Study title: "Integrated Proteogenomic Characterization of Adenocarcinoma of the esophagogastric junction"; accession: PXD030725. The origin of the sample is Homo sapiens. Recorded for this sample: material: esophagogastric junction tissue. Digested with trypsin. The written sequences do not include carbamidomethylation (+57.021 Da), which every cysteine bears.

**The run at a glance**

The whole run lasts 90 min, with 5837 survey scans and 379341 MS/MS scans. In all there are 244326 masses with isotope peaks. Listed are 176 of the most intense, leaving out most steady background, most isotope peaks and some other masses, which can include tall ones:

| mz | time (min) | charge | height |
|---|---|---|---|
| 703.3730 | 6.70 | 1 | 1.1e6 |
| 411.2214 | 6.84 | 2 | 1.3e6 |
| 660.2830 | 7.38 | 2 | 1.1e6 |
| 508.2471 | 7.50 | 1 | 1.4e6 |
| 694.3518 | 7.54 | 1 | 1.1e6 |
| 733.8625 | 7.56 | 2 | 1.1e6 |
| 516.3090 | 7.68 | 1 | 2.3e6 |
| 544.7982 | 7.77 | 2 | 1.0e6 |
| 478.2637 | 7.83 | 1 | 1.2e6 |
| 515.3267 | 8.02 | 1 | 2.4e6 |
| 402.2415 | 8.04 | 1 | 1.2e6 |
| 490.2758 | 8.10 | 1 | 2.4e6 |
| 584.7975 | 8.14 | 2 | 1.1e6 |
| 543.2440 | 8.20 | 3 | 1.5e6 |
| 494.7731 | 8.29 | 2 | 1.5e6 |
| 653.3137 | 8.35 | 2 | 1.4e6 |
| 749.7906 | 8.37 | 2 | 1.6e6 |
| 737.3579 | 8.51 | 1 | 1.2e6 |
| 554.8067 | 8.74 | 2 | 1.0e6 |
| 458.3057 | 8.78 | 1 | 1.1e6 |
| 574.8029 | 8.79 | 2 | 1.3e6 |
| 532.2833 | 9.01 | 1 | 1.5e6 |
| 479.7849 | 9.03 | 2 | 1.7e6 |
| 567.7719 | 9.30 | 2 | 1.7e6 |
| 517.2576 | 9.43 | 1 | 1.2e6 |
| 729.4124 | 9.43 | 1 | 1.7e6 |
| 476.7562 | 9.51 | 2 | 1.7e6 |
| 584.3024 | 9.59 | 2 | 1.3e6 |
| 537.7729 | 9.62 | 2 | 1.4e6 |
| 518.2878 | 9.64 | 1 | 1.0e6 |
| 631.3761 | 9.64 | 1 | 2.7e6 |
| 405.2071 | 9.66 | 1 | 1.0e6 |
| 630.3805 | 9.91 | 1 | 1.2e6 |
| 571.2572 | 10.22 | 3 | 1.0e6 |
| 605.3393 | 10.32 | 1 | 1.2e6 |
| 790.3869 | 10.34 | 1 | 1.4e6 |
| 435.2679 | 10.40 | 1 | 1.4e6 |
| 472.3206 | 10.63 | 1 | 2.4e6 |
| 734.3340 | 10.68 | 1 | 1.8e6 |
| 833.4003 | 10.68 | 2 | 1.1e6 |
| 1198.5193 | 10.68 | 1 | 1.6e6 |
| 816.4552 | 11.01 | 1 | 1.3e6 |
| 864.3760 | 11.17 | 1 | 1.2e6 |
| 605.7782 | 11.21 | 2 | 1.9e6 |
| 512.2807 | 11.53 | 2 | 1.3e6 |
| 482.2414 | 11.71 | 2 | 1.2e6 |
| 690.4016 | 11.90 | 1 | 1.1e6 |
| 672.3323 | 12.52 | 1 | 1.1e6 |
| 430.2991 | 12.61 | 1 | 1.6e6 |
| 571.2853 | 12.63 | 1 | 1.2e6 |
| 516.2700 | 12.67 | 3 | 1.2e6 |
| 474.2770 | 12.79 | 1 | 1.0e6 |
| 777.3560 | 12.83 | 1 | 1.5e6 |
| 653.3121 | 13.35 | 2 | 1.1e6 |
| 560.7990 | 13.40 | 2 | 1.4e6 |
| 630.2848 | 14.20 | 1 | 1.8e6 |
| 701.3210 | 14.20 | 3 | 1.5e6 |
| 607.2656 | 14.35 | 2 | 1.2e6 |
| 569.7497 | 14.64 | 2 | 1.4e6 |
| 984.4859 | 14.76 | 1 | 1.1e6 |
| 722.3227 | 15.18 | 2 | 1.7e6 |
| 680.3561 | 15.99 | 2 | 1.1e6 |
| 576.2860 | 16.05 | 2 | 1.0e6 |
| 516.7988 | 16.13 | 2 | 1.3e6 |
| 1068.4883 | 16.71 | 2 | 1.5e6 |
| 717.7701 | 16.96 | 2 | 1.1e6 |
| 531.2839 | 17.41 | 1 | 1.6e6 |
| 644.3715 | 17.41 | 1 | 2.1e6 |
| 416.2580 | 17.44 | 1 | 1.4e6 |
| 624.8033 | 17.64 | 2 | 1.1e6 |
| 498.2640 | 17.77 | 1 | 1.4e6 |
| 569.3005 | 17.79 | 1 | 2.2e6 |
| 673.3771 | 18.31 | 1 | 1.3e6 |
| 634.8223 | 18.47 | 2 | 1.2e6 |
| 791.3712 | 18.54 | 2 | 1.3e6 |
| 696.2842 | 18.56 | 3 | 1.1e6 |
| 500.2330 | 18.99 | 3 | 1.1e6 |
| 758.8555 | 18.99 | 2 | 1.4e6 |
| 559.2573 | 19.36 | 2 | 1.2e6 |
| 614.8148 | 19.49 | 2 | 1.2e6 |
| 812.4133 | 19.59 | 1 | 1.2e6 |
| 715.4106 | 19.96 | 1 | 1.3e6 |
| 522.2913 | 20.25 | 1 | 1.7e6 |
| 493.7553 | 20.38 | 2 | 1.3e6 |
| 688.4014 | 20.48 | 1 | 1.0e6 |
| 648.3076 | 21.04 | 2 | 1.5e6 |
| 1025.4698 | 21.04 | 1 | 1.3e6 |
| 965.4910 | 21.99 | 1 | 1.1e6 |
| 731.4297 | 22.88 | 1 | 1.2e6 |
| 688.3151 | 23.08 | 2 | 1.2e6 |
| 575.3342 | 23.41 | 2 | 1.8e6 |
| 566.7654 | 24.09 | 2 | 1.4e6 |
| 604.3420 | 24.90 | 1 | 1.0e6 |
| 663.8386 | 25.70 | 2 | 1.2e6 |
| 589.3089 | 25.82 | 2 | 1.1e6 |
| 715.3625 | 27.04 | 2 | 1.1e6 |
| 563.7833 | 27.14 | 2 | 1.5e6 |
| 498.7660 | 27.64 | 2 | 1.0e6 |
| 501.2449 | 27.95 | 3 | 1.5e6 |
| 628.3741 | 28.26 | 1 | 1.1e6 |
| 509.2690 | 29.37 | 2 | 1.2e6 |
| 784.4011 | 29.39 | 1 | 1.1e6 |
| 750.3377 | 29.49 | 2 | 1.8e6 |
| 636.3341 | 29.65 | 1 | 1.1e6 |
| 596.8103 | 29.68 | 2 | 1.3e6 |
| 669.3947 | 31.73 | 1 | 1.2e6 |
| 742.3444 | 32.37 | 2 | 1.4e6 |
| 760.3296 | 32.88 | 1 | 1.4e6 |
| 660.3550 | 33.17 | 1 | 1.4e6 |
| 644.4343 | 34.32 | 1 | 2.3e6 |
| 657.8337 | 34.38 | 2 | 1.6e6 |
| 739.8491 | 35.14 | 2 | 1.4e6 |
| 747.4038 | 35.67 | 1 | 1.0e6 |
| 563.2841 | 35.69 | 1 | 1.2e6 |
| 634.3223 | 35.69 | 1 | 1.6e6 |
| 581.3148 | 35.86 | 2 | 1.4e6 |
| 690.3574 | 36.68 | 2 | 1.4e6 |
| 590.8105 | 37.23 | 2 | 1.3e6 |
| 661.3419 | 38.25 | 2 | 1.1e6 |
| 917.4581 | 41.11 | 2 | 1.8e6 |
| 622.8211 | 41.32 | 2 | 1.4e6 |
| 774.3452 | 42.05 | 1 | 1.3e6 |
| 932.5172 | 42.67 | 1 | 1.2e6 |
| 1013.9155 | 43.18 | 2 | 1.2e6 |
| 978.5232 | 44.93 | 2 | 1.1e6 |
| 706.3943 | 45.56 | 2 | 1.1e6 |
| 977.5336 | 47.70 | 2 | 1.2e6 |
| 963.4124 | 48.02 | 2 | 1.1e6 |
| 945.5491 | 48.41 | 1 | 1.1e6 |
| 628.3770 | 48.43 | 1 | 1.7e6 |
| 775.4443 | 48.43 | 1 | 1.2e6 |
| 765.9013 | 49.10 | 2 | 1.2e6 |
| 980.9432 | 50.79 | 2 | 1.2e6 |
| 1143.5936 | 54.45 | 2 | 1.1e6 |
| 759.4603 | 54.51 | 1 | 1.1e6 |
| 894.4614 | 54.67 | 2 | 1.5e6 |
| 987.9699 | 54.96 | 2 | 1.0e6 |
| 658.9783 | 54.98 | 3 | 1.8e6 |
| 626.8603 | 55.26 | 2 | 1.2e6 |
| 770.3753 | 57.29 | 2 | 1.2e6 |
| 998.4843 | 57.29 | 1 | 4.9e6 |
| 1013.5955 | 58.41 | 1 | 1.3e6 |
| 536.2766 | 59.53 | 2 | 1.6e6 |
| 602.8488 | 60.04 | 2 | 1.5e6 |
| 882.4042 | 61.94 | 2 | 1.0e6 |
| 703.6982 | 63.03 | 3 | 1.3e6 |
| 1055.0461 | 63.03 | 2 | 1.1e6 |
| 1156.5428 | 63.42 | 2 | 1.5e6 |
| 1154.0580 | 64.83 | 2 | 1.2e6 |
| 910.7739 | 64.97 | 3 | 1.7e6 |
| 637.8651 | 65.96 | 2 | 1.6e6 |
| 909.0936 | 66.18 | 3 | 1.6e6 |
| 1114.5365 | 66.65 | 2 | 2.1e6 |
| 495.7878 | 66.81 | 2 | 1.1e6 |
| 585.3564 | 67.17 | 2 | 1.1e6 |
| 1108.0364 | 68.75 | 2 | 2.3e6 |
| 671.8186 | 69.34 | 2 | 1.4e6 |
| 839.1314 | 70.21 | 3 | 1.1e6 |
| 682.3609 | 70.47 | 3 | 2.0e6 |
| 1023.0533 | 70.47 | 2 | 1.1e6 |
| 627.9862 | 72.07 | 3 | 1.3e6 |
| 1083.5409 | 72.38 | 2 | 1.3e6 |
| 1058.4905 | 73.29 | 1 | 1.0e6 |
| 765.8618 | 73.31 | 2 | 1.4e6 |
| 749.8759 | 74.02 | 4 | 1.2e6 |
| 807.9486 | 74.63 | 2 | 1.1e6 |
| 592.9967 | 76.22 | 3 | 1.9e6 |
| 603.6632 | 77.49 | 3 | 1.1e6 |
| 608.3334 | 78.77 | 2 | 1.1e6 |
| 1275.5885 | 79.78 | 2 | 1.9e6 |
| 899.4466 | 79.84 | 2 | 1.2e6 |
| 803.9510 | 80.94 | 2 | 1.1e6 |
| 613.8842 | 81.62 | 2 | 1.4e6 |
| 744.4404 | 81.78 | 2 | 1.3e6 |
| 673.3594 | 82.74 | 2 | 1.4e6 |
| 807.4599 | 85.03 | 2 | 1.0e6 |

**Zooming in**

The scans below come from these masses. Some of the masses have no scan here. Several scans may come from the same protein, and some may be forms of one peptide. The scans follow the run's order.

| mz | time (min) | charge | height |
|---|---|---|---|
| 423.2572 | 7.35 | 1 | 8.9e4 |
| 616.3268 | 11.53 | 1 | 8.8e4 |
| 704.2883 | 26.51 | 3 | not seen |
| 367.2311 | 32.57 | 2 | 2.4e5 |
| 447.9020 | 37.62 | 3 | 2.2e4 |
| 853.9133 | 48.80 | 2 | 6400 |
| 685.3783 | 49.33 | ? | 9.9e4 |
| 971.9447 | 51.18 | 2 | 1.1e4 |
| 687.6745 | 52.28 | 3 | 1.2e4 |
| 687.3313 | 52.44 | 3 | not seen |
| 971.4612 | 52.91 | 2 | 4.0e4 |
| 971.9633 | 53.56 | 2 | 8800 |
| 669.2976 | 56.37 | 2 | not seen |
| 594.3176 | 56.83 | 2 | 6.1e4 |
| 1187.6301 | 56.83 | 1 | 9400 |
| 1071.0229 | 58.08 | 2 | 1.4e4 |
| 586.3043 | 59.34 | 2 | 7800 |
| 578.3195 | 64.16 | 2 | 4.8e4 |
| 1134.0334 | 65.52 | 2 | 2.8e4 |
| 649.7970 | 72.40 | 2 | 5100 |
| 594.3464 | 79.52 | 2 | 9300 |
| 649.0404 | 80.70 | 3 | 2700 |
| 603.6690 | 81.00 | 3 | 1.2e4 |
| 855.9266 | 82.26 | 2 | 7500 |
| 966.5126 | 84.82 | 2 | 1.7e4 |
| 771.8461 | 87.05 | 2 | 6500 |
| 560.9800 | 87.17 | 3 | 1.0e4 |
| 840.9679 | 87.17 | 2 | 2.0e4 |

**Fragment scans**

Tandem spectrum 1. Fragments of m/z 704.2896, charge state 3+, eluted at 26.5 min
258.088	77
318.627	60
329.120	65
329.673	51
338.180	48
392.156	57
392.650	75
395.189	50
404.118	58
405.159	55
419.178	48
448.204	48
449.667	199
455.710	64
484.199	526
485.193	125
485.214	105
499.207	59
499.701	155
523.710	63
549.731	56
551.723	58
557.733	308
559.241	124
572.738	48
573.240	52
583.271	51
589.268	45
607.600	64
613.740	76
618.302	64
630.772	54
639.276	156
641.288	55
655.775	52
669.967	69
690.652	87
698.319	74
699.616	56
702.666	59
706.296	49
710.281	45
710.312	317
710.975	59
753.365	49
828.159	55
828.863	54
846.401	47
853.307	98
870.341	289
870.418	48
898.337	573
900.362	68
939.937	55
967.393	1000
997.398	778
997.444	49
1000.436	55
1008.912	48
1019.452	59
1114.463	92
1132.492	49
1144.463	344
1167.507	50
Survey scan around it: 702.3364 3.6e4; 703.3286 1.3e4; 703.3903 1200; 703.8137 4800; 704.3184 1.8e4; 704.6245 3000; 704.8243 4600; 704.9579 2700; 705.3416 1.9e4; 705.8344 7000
Peak labels: 639.276 is y(6), 710.312 is y(7) +A, 870.341 is y(8) +C, 967.393 is y(9) +P, 484.199 is y(9)(2+), 1114.463 is y(10) +F, 557.733 is y(10)(2+), 392.156 is b(7)(2+), 898.337 is b(8) +D, 449.667 is b(8)(2+), 997.398 is b(9) +V, 499.207 is b(9)(2+), 1144.463 is b(10) +F, 572.738 is b(10)(2+), 853.307 is y(8)-NH3, 655.775 is y(12)-H2O(2+), 318.627 is b(6)-H2O(2+), 258.088 is int PC, 405.159 is int FPC, 573.240 is b(10)(2+) 13C
First choice: LHGEGCEDVFPCAGSCTSK - fairly high

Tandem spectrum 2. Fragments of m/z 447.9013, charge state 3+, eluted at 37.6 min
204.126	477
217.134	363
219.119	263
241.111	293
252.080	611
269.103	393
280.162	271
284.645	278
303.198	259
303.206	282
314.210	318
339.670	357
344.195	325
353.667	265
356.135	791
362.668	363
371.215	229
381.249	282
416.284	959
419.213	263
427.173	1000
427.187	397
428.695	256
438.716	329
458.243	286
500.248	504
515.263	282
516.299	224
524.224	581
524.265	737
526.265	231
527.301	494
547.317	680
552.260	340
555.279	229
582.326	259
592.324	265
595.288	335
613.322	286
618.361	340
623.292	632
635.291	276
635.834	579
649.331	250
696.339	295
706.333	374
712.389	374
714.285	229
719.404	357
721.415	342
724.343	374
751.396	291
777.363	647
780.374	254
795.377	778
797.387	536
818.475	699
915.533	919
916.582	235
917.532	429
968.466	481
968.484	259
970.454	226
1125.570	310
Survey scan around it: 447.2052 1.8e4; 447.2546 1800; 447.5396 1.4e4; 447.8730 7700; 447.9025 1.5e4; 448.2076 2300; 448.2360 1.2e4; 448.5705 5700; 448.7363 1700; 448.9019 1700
Peak labels: 303.206 is y(3) +VGK, 416.284 is y(4) +L, 547.317 is y(5) +M, 618.361 is y(6) +A, 719.404 is y(7) +T, 818.475 is y(8) +V, 915.533 is y(9) +P, 592.324 is y(11)(2+) +MH, 635.834 is y(12)(2+) +S, 427.173 is b(4), 524.224 is b(5) +P, 623.292 is b(6) +V, 724.343 is b(7) +T, 362.668 is b(7)(2+), 795.377 is b(8) +A, 706.333 is b(7)-H2O, 353.667 is b(7)-H2O(2+), 777.363 is b(8)-H2O, 344.195 is int MLV, 356.135 is int SMH, 500.248 is int PVTAM
First choice: ASMHPVTAMLVGK - high

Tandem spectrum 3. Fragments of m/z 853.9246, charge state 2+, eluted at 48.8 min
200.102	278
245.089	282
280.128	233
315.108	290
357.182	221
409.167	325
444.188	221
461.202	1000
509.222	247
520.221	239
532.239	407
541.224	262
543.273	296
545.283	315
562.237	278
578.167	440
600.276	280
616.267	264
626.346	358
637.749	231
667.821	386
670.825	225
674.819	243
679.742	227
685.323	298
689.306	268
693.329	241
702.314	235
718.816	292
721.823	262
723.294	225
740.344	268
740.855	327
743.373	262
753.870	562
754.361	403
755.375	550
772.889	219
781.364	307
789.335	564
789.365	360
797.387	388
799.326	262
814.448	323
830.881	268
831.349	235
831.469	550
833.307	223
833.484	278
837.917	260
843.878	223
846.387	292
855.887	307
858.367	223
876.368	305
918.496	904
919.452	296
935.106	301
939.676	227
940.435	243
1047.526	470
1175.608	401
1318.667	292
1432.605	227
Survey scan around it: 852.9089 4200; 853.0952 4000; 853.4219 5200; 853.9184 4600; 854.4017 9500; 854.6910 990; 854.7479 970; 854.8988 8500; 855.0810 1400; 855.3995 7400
Peak labels: 831.469 is y(7), 918.496 is y(8) +S, 1047.526 is y(9) +E, 1175.608 is y(10) +Q, 753.870 is y(13)(2+) +MEA, 461.202 is b(4), 532.239 is b(5) +A, 789.335 is b(7) +QE, 876.368 is b(8) +S, 814.448 is y(7)-NH3, 858.367 is b(8)-H2O
First choice: TVMEAQESPLFNNVK - medium

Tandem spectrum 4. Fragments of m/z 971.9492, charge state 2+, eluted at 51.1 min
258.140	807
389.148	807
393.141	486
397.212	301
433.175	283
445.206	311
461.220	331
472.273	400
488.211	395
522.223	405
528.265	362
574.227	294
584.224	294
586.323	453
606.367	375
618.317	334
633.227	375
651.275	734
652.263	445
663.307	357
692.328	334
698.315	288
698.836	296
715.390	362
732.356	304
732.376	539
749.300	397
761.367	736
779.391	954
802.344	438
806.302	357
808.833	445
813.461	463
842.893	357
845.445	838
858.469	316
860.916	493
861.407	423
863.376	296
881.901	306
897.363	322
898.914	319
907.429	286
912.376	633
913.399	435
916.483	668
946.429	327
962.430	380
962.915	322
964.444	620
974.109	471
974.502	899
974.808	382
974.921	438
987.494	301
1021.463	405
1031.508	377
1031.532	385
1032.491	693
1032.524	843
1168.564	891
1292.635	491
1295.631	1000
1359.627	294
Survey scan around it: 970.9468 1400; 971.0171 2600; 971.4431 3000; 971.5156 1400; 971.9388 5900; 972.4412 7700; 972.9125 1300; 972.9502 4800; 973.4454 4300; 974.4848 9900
Peak labels: 618.317 is y(5), 732.356 is y(6) +N, 845.445 is y(7) +I, 916.483 is y(8) +A, 1031.508 is y(9) +N[+0.9840], 1292.635 is y(11) +NF, 389.148 is b(3) +MQE, 488.211 is b(4) +V, 651.275 is b(5) +Y, 912.376 is b(7) +NF
First choice: MQEVYNFN[+0.9840]AINNSEIR - high

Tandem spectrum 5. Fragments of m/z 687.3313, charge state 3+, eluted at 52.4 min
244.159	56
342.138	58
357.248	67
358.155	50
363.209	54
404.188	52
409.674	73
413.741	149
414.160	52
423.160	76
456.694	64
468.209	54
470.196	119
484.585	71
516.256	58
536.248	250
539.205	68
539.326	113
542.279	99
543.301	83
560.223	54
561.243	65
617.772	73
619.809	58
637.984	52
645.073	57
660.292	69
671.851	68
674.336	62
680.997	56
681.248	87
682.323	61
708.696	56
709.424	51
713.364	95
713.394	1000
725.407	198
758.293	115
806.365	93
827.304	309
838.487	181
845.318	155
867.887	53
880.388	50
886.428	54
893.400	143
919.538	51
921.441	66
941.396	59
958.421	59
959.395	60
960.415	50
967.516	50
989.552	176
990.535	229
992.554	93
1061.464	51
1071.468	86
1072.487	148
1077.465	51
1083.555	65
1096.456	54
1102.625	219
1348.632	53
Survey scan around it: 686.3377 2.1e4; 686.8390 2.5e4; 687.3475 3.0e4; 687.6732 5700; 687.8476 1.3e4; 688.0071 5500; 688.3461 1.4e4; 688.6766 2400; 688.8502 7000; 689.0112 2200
Peak labels: 713.394 is y(6), 413.741 is y(7)(2+) +I, 989.552 is y(8) +Y, 1102.625 is y(9) +I, 470.196 is b(5), 758.293 is b(7) +CQ, 845.318 is b(8) +S, 423.160 is b(8)(2+), 958.421 is b(9) +I, 1071.468 is b(10) +I, 536.248 is b(10)(2+), 617.772 is b(11)(2+) +Y, 543.301 is y(9)-NH3(2+), 827.304 is b(8)-H2O, 414.160 is b(8)-H2O(2+), 941.396 is b(9)-NH3
First choice: HTSSGCQSIIYIPQDVVR - fairly high

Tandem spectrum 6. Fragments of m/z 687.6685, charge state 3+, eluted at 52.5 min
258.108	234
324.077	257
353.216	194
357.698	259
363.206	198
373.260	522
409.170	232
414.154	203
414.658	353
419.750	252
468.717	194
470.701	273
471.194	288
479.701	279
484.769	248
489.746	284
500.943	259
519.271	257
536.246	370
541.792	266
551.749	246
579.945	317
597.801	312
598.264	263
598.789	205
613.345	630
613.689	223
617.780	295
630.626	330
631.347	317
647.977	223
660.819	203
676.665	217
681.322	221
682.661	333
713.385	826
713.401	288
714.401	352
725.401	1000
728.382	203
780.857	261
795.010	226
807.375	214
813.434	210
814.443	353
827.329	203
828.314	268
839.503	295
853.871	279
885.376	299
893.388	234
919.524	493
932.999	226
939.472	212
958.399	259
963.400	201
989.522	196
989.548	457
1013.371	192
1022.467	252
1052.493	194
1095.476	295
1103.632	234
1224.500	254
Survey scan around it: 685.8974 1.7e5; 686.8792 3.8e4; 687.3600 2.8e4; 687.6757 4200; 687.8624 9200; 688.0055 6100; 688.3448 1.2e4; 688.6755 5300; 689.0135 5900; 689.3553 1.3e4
Peak labels: none
First choice: not identified

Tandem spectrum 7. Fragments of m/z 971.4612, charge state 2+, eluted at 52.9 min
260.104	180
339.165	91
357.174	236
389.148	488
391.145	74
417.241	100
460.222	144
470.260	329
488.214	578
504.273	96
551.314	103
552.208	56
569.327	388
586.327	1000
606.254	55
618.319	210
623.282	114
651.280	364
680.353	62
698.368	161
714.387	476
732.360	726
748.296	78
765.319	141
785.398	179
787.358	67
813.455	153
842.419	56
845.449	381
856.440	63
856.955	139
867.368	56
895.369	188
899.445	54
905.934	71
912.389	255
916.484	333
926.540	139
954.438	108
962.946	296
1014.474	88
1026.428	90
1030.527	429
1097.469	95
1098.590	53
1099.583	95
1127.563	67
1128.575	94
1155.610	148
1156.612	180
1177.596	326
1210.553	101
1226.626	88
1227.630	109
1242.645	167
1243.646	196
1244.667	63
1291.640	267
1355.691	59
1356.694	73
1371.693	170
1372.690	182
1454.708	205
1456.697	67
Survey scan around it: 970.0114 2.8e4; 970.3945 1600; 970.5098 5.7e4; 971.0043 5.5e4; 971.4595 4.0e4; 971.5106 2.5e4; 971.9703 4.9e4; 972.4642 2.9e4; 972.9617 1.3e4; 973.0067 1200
Compared with scan 4, the neutral mass is about 0.98 Da lighter. Shared peaks include that scan's b(3), b(4), b(5), b(7), y(5), y(6), y(7) and y(8). Shifted by that mass: that scan's y(9) to 1030.527, y(11) to 1291.640.
Peak labels: 417.241 is y(3) +EIR, 504.273 is y(4) +S, 618.319 is y(5) +N, 732.360 is y(6) +N, 845.449 is y(7) +I, 916.484 is y(8) +A, 1030.527 is y(9) +N, 1177.596 is y(10) +F, 1291.640 is y(11) +N, 1454.708 is y(12) +Y, 905.934 is y(15)(2+) +QEV, 260.104 is b(2) +MQ, 389.148 is b(3) +E, 488.214 is b(4) +V, 651.280 is b(5) +Y, 765.319 is b(6) +N, 912.389 is b(7) +F, 1026.428 is b(8) +N, 1097.469 is b(9) +A, 1210.553 is b(10) +I, 899.445 is y(8)-NH3, 748.296 is b(6)-NH3, 895.369 is b(7)-NH3, 460.222 is a(4), 623.282 is a(5), 962.946 is p-NH3(2+), 339.165 is int QEV-H2O, 357.174 is int QEV
First choice: MQEVYNFNAINNSEIR - high

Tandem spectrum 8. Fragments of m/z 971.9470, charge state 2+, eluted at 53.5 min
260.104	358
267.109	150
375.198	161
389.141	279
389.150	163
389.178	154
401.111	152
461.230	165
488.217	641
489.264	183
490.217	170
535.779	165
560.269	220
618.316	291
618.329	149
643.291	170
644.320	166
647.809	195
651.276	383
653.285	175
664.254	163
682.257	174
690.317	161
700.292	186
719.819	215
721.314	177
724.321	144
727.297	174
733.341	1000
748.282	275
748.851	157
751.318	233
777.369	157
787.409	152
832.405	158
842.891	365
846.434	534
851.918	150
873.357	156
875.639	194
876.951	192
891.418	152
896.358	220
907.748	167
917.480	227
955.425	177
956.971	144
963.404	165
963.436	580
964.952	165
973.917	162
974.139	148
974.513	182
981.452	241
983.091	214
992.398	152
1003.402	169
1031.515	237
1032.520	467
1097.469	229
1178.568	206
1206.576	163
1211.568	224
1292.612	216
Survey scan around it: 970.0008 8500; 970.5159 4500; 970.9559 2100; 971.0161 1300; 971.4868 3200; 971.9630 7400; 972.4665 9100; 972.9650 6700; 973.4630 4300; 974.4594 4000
The same precursor as scan 4, but 2 min later. A modification may sit on another residue here, which would move the fragments between the two sites. Recurring here: scan 4's b(3), b(4), b(5), y(5), y(9) and y(11).
Peak labels: 618.316 is y(5), 733.341 is y(6) +N[+0.9840], 846.434 is y(7) +I, 917.480 is y(8) +A, 1031.515 is y(9) +N, 1178.568 is y(10) +F, 1292.612 is y(11) +N, 260.104 is b(2) +MQ, 389.150 is b(3) +E, 488.217 is b(4) +V, 651.276 is b(5) +Y, 1097.469 is b(9), 719.819 is y(12)-NH3(2+), 748.282 is b(6)-NH3, 963.436 is p-NH3(2+)
First choice: MQEVYNFNAIN[+0.9840]NSEIR - fairly high

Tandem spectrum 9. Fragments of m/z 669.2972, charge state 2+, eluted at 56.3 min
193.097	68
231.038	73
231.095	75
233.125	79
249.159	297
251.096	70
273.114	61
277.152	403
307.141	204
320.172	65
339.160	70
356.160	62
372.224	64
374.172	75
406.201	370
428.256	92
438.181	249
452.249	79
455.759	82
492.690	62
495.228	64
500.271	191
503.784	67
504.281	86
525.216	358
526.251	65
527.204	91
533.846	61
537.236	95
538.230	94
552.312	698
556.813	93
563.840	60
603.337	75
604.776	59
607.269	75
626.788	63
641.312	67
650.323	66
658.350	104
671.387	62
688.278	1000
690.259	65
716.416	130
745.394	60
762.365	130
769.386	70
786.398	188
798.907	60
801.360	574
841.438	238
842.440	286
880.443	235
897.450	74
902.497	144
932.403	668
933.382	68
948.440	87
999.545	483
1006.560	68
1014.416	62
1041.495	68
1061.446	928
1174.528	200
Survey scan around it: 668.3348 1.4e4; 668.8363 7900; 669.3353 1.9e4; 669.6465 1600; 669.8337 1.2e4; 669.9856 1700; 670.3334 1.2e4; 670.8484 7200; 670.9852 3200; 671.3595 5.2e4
Peak labels: 307.141 is y(2) +CK, 438.181 is y(3) +M, 525.216 is y(4) +S, 688.278 is y(5) +Y, 801.360 is y(6) +I, 932.403 is y(7) +M, 1061.446 is y(8) +E, 1174.528 is y(9) +L, 277.152 is b(2) +YL, 406.201 is b(3) +E, 537.236 is b(4) +M, 650.323 is b(5) +I, 249.159 is a(2), 356.160 is int LEM-H2O, 374.172 is int LEM, 495.228 is int MIYS
First choice: YLEMIYSMCK - high

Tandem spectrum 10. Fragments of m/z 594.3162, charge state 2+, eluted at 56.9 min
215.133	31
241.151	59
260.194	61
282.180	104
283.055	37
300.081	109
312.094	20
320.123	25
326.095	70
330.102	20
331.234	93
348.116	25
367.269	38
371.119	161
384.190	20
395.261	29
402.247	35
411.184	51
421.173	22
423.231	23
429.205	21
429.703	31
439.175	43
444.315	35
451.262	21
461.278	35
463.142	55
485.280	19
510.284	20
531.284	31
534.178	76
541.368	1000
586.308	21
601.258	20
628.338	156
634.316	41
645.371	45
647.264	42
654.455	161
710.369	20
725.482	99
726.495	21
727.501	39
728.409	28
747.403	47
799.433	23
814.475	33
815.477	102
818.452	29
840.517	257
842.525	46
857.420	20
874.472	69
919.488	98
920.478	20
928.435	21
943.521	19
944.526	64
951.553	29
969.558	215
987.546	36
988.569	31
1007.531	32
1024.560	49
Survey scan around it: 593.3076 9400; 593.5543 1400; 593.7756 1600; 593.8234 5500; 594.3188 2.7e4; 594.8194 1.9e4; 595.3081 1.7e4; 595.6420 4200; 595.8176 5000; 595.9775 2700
Peak labels: 260.194 is y(2) +LK, 331.234 is y(3) +A, 444.315 is y(4) +L, 541.368 is y(5) +P, 654.455 is y(6) +I, 725.482 is y(7) +A, 840.517 is y(8) +D, 969.558 is y(9) +E, 485.280 is y(9)(2+), 348.116 is b(2) +W[+31.9898]E, 463.142 is b(3) +D, 534.178 is b(4) +A, 647.264 is b(5) +I, 928.435 is b(8) +PLA, 951.553 is y(9)-H2O, 330.102 is b(2)-H2O, 320.123 is a(2), 282.180 is int AIP, 395.261 is int AIPL
First choice: W[+31.9898]EDAIPLALK - fairly high

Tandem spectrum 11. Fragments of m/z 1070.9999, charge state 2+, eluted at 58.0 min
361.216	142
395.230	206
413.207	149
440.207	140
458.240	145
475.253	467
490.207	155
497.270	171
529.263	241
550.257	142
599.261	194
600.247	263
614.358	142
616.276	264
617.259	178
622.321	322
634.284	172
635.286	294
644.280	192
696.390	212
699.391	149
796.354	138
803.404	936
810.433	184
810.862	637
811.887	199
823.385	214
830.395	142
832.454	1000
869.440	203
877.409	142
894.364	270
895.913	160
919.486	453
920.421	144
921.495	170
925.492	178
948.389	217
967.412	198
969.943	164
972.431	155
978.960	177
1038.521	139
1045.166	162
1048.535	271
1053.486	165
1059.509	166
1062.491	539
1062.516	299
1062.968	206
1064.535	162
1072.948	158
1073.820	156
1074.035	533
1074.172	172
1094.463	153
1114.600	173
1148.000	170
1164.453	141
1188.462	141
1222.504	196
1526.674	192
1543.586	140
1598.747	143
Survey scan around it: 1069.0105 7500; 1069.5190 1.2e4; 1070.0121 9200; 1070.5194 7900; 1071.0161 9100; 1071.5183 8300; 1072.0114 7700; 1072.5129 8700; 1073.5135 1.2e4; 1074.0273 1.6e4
Peak labels: none
First choice: not identified

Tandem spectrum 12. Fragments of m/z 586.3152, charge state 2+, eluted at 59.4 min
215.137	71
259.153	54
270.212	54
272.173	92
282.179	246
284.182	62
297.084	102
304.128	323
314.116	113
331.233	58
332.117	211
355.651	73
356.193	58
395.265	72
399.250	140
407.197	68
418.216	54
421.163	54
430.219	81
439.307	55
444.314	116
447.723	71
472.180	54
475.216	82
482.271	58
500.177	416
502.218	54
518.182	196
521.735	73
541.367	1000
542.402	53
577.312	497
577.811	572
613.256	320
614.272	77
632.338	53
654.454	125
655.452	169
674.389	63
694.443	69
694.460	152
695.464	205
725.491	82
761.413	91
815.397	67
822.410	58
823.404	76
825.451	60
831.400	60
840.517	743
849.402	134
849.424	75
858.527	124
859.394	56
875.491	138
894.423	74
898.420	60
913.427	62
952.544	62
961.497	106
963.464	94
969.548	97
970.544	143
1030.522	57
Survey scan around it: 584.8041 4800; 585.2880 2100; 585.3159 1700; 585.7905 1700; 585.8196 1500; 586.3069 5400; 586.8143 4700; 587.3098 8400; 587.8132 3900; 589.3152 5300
Relative to scan 10, this peptide measures about 16.00 Da lighter. Shared peaks include scan 10's y(3), y(4), y(5), y(6), y(7), y(8) and y(9). Moved by the same mass: that scan's b(2) to 332.117, b(4) to 518.182.
Peak labels: 331.233 is y(3) +ALK, 444.314 is y(4) +L, 541.367 is y(5) +P, 654.454 is y(6) +I, 725.491 is y(7) +A, 840.517 is y(8) +D, 969.548 is y(9) +E, 332.117 is b(2) +W[+15.9949]E, 518.182 is b(4) +DA, 952.544 is y(9)-NH3, 314.116 is b(2)-H2O, 500.177 is b(4)-H2O, 613.256 is b(5)-H2O, 823.404 is b(7)-H2O, 894.423 is b(8)-H2O, 304.128 is a(2), 577.312 is p-H2O(2+), 577.811 is p-NH3(2+), 282.179 is int AIP, 395.265 is int AIPL
First choice: W[+15.9949]EDAIPLALK - fairly high

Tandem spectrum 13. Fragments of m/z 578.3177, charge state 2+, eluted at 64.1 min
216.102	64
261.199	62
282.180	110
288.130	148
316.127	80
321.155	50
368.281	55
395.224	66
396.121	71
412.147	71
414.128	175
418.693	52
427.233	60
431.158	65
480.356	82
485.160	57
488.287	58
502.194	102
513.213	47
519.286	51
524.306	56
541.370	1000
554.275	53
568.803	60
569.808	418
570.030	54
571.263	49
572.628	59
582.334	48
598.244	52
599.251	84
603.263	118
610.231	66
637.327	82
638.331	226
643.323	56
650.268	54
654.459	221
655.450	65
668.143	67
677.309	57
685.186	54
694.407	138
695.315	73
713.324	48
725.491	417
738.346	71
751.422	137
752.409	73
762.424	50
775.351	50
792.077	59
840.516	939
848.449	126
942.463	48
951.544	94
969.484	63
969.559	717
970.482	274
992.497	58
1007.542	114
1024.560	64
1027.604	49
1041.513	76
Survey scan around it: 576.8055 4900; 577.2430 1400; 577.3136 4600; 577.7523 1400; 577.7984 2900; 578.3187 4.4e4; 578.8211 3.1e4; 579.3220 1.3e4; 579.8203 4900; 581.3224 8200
Compared with scan 12, this peptide measures about 16.00 Da lighter. The peaks in common include scan 12's y(5), y(6), y(7), y(8) and y(9). Shifted by that mass: that scan's b(2) to 316.127, b(4) to 502.194.
Peak labels: 541.370 is y(5), 654.459 is y(6) +I, 725.491 is y(7) +A, 840.516 is y(8) +D, 969.559 is y(9) +E, 316.127 is b(2) +WE, 431.158 is b(3) +D, 502.194 is b(4) +A, 951.544 is y(9)-H2O, 288.130 is a(2), 569.808 is p-NH3(2+), 282.180 is int AIP
First choice: WEDAIPLALK - high

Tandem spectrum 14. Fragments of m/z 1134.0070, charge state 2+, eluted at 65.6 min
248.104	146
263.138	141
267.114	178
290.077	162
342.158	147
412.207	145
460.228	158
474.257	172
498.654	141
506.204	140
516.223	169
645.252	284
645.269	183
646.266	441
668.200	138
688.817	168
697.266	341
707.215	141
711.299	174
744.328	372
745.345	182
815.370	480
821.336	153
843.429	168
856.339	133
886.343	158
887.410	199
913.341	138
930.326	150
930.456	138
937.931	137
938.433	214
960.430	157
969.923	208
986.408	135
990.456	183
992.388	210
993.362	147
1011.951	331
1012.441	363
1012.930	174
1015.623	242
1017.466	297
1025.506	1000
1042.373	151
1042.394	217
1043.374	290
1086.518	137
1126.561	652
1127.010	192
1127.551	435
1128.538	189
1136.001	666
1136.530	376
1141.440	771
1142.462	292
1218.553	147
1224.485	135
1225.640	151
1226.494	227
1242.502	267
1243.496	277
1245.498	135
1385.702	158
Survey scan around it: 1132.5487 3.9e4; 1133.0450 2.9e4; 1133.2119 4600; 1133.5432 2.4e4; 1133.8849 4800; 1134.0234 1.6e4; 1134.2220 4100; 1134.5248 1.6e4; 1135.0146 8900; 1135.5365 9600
Peak labels: 516.223 is y(4), 645.269 is y(5) +E, 744.328 is y(6) +V, 815.370 is y(7) +A, 1025.506 is y(9) +PI, 1126.561 is y(10) +T, 1225.640 is y(11) +V, 1011.951 is y(17)(2+), 697.266 is b(5), 913.341 is b(7) +SE, 1042.394 is b(8) +E, 1141.440 is b(9) +V, 1242.502 is b(10) +T, 1224.485 is b(10)-H2O, 1243.496 is b(10) 13C
First choice: MICEYSEEVTPIAVEMTQH - high

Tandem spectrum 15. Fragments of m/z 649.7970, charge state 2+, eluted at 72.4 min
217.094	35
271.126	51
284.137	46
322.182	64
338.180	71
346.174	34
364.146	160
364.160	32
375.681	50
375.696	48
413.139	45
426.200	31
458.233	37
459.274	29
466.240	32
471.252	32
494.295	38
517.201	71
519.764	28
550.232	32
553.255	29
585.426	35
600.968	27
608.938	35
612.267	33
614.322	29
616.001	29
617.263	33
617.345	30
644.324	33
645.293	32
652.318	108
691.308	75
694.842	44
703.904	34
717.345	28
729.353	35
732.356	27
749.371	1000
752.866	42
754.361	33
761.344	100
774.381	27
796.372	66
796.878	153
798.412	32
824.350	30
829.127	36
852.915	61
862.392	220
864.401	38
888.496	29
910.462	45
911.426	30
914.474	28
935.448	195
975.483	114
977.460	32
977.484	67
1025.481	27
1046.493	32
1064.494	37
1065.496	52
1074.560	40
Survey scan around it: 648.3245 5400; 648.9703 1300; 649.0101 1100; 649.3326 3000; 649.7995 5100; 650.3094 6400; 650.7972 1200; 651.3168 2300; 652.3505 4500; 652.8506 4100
Peak labels: 338.180 is y(2) +YR, 466.240 is y(3) +Q, 652.318 is y(4) +W, 749.371 is y(5) +P, 935.448 is y(6) +W, 1064.494 is y(7) +E, 364.146 is b(3) +SFE, 550.232 is b(4) +W, 1046.493 is y(7)-H2O, 217.094 is b(2)-H2O, 284.137 is int WP
First choice: SFEWPWQYR - high

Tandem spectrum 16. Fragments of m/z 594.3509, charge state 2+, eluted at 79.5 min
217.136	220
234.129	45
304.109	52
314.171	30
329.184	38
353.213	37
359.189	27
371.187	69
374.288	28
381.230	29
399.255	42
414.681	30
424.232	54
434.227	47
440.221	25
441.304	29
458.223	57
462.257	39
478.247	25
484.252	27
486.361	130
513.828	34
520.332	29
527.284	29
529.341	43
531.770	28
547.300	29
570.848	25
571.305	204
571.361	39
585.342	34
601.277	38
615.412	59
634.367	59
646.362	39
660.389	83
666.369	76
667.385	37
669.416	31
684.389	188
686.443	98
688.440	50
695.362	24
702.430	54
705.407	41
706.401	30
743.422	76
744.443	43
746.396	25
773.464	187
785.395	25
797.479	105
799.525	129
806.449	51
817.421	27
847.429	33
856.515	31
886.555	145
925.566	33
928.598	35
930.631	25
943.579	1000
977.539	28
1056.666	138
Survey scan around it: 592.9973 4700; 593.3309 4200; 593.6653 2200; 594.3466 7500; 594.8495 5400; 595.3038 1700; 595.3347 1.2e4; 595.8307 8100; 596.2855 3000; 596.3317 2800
Peak labels: 486.361 is y(4), 615.412 is y(5) +E, 686.443 is y(6) +A, 799.525 is y(7) +L, 886.555 is y(8) +S, 943.579 is y(9) +G, 1056.666 is y(10) +I, 669.416 is y(6)-NH3, 925.566 is y(9)-H2O, 484.252 is b(5)-H2O, 217.136 is a(2), 585.342 is p-H2O(2+), 314.171 is int LAE
First choice: MIGSLAEILLK - high

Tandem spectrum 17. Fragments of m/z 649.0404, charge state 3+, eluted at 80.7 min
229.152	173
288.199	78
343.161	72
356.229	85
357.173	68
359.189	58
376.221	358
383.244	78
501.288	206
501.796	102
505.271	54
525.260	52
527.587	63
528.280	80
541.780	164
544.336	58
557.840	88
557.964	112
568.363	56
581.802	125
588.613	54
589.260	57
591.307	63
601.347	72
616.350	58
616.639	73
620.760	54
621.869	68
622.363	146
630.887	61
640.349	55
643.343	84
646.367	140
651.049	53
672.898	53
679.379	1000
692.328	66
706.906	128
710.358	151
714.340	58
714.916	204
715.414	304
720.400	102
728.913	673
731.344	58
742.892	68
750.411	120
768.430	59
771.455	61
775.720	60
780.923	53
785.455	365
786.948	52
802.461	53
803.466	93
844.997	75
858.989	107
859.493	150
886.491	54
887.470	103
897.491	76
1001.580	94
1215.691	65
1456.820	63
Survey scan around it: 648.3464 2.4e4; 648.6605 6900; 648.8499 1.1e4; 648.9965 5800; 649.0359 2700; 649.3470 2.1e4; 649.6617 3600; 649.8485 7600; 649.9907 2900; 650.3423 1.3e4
Peak labels: 229.152 is y(2) +PL, 376.221 is y(3) +F, 859.493 is y(15)(2+), 356.229 is b(3) +NLK, 1001.580 is b(9), 501.288 is b(9)(2+), 557.840 is b(10)(2+) +I, 621.869 is b(11)(2+) +Q, 679.379 is b(12)(2+) +D, 1456.820 is b(13) +V, 728.913 is b(13)(2+), 785.455 is b(14)(2+) +I, 858.989 is b(15)(2+) +F, 786.948 is y(14)-NH3(2+), 720.400 is b(13)-NH3(2+), 343.161 is int QDV, 357.173 is int IQD, 646.367 is int PHIQGI
First choice: NLKPHIQGIIQDVIFPL - high

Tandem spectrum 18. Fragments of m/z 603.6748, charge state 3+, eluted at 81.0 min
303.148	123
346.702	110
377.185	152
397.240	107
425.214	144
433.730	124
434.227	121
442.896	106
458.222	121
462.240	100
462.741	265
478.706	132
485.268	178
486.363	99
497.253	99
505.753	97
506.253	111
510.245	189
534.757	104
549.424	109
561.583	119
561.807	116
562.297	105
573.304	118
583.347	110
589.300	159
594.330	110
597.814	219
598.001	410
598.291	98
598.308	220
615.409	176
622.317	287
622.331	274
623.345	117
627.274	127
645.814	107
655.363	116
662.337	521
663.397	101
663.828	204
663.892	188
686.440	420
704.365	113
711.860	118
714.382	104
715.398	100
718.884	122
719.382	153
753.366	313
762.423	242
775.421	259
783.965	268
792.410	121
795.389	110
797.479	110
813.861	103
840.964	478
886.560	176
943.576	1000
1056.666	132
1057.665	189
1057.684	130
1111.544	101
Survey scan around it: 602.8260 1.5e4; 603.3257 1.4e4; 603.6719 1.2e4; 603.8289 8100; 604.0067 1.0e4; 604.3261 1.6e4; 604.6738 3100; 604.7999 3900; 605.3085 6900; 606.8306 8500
Compared with scan 16, the neutral mass is about 621.32 Da heavier. Shared peaks include scan 16's y(4), y(5), y(6), y(8), y(9) and y(10).
Peak labels: 486.363 is y(4), 615.409 is y(5) +E, 686.440 is y(6) +A, 886.560 is y(8) +SL, 943.576 is y(9) +G, 1056.666 is y(10) +I, 840.964 is y(16)(2+), 485.268 is b(5), 622.331 is b(6) +H, 753.366 is b(7) +M, 377.185 is b(7)(2+), 433.730 is b(8)(2+) +I, 462.240 is b(9)(2+) +G, 505.753 is b(10)(2+) +S, 562.297 is b(11)(2+) +L, 597.814 is b(12)(2+) +A, 662.337 is b(13)(2+) +E, 718.884 is b(14)(2+) +I, 775.421 is b(15)(2+) +L, 425.214 is b(8)-NH3(2+), 497.253 is b(10)-NH3(2+), 589.300 is b(12)-NH3(2+), 594.330 is a(6), 598.001 is p-NH3(3+), 506.253 is b(10)(2+) 13C, 719.382 is b(14)(2+) 13C
First choice: KDGALHMIGSLAEILLK - high

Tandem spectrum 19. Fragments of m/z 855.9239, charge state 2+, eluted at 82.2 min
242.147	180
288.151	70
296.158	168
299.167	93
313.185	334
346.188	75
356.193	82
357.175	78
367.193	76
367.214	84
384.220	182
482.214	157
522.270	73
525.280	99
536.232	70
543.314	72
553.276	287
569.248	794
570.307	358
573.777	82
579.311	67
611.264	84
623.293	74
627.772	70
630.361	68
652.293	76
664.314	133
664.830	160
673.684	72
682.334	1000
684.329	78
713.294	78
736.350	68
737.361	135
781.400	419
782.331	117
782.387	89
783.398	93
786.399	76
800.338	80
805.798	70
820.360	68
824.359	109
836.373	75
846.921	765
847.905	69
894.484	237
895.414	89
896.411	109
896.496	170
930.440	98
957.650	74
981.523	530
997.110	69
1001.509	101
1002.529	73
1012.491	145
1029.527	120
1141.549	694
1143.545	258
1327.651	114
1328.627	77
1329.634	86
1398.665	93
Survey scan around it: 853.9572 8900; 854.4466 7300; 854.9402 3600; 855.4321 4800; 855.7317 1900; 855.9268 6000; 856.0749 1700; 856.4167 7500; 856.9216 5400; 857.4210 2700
Peak labels: 482.214 is y(3) +FCR, 569.248 is y(4) +S, 682.334 is y(5) +L, 781.400 is y(6) +V, 894.484 is y(7) +L, 981.523 is y(8) +S, 1141.549 is y(9) +C, 1327.651 is y(10) +W, 664.314 is y(10)(2+), 1398.665 is y(11) +A, 242.147 is b(2) +QL, 313.185 is b(3) +A, 384.220 is b(4) +A, 570.307 is b(5) +W, 930.440 is b(8) +CSL, 1029.527 is b(9) +V, 783.398 is y(13)-NH3(2+), 296.158 is b(3)-NH3, 367.193 is b(4)-NH3, 553.276 is b(5)-NH3, 713.294 is b(6)-NH3, 800.338 is b(7)-NH3, 1012.491 is b(9)-NH3, 846.921 is p-H2O(2+)
First choice: QLAAWCSLVLSFCR - high

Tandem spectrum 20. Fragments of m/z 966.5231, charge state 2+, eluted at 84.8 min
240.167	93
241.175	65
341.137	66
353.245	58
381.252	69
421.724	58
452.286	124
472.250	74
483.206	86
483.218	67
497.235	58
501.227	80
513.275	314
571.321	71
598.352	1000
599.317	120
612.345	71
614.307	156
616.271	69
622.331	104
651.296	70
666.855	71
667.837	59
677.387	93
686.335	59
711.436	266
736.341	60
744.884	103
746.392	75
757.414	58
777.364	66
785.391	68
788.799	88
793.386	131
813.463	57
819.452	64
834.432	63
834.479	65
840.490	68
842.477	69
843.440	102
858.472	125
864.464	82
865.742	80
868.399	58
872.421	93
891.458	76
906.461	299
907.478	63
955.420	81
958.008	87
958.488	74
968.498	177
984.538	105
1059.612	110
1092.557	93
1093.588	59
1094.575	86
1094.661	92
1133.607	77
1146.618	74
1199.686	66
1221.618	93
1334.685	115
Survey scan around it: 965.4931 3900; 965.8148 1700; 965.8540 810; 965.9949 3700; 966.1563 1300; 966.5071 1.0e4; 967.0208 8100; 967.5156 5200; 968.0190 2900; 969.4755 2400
Peak labels: 598.352 is y(6), 711.436 is y(7) +L, 840.490 is y(8) +E, 483.218 is b(5), 793.386 is b(9), 906.461 is b(10) +L, 1092.557 is b(12) +SV, 1221.618 is b(13) +E, 1334.685 is b(14) +L, 958.008 is p-NH3(2+), 452.286 is int PGLLA
First choice: AAPENPGGVLSVELPGLLAQ - fairly high

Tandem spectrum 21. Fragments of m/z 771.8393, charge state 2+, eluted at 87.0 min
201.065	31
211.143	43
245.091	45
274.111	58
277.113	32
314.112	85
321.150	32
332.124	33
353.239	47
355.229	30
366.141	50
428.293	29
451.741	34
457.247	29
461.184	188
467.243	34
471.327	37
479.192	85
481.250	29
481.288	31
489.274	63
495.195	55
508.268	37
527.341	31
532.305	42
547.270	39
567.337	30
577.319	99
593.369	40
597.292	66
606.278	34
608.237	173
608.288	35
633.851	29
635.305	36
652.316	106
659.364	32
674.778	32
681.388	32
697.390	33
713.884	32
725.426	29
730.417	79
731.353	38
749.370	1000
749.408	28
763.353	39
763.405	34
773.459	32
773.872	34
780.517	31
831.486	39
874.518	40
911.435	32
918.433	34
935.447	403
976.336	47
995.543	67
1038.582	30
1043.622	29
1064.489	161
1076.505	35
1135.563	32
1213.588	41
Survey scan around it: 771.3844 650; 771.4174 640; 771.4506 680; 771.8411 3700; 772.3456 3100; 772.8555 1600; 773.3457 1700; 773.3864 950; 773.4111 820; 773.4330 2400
Relative to scan 15, the neutral mass is about 244.08 Da heavier. Shared peaks include that scan's y(4), y(5), y(6) and y(7). Moved by the same mass: scan 15's b(3) to 608.237 (b(5) here).
Peak labels: 652.316 is y(4), 749.370 is y(5) +P, 935.447 is y(6) +W, 1064.489 is y(7) +E, 606.278 is y(8)(2+) +F, 245.091 is b(2) +[+42.0106]-AM, 332.124 is b(3) +S, 479.192 is b(4) +F, 608.237 is b(5) +E, 321.150 is y(2)-NH3, 918.433 is y(6)-NH3, 314.112 is b(3)-H2O, 461.184 is b(4)-H2O
First choice: [+42.0106]-AMSFEWPWQYR - high

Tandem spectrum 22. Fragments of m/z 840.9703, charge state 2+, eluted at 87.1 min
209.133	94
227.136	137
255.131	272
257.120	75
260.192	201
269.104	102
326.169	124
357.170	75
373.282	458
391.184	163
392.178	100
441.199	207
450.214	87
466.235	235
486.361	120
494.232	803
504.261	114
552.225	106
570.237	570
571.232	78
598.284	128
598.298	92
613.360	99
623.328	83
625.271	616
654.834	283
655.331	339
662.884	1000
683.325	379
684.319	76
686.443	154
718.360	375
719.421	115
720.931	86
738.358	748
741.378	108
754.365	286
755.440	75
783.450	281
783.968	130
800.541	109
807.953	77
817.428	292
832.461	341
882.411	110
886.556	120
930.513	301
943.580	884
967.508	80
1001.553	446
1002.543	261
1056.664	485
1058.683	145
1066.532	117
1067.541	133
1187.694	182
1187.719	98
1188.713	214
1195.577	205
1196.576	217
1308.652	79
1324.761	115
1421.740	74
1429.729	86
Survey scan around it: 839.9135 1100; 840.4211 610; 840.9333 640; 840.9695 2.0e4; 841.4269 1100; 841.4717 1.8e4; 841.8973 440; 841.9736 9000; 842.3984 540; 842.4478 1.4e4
Relative to scan 18, this peptide measures about 128.08 Da lighter. Shared peaks include scan 18's y(4), y(6), y(8), y(9) and y(10). Shifted by that mass, divided by the ion's charge: that scan's b(13)(2+) to 598.298 (b(12)(2+) here), b(14)(2+) to 654.834 (b(13)(2+) here).
Peak labels: 260.192 is y(2) +LK, 373.282 is y(3) +L, 486.361 is y(4) +I, 686.443 is y(6) +AE, 886.556 is y(8) +SL, 943.580 is y(9) +G, 1056.664 is y(10) +I, 1187.719 is y(11) +M, 1324.761 is y(12) +H, 662.884 is y(12)(2+), 719.421 is y(13)(2+) +L, 783.450 is y(15)(2+) +GA, 357.170 is b(4), 494.232 is b(5) +H, 625.271 is b(6) +M, 738.358 is b(7) +I, 882.411 is b(9) +GS, 1066.532 is b(11) +LA, 1195.577 is b(12) +E, 598.298 is b(12)(2+), 1308.652 is b(13) +I, 654.834 is b(13)(2+), 1421.740 is b(14) +L, 832.461 is p-NH3(2+), 269.104 is int HM, 655.331 is b(13)(2+) 13C, 1067.541 is b(11) 13C, 1196.576 is b(12) 13C
First choice: DGALHMIGSLAEILLK - high

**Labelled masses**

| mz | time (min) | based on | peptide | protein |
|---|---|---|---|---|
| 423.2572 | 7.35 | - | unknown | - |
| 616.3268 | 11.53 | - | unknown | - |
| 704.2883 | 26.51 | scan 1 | LHGEGCEDVFPCAGSCTSK | INPP4A |
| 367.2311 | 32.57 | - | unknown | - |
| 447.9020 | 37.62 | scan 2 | ASMHPVTAMLVGK | LTA4H |
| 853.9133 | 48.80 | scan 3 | TVMEAQESPLFNNVK (uncertain) | VPS25, if the peptide is right |
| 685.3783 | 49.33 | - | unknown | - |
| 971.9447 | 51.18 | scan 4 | MQEVYNFN[+0.9840]AINNSEIR | LTA4H |
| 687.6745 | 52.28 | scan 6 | unknown | - |
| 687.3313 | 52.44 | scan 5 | HTSSGCQSIIYIPQDVVR | a variant or close relative of INPP4A |
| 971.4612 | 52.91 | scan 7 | MQEVYNFNAINNSEIR | LTA4H |
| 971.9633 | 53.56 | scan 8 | MQEVYNFNAIN[+0.9840]NSEIR | LTA4H |
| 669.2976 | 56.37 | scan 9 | YLEMIYSMCK | IPO7 |
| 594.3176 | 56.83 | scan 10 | W[+31.9898]EDAIPLALK | LTA4H |
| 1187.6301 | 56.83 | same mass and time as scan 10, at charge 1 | W[+31.9898]EDAIPLALK | LTA4H |
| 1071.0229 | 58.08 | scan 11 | unknown | - |
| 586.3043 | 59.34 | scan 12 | W[+15.9949]EDAIPLALK | LTA4H |
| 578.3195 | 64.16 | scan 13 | WEDAIPLALK | LTA4H |
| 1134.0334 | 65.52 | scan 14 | MICEYSEEVTPIAVEMTQH | IPO7 |
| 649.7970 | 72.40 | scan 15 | SFEWPWQYR | VPS25 |
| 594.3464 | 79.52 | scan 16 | MIGSLAEILLK | IPO7 |
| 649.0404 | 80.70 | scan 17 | NLKPHIQGIIQDVIFPL | IPO7 |
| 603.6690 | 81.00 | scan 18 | KDGALHMIGSLAEILLK | IPO7 |
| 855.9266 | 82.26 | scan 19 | QLAAWCSLVLSFCR | VPS25 |
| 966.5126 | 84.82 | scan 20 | AAPENPGGVLSVELPGLLAQ | a variant or close relative of ESYT2 |
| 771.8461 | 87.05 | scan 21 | [+42.0106]-AMSFEWPWQYR | VPS25 |
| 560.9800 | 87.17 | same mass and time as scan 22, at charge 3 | DGALHMIGSLAEILLK | IPO7 |
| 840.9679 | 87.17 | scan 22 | DGALHMIGSLAEILLK | IPO7 |

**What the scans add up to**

- Scans 1 and 5: 2 peptides of Inositol polyphosphate-4-phosphatase type I A (INPP4A, Q96PE3) or of its close relatives.
- Scans 2, 4, 7, 8, 10, 12 and 13: 3 peptides of Leukotriene A-4 hydrolase (LTA4H, P09960). These scans cover residues 521-536, 548-557 and 594-606 of its 611 residues.
- Scans 9, 14, 16, 17, 18 and 22: 6 peptides of Importin-7 (IPO7, O95373). These scans cover residues 341-357, 429-445, 565-583 and 714-723 of its 1038 residues.
- Scans 15, 19 and 21: 3 peptides of Vacuolar protein-sorting-associated protein 25 (VPS25, Q9BRG1). These scans cover residues 2-12 and 29-42 of its 176 residues. Scan 3 may belong here too.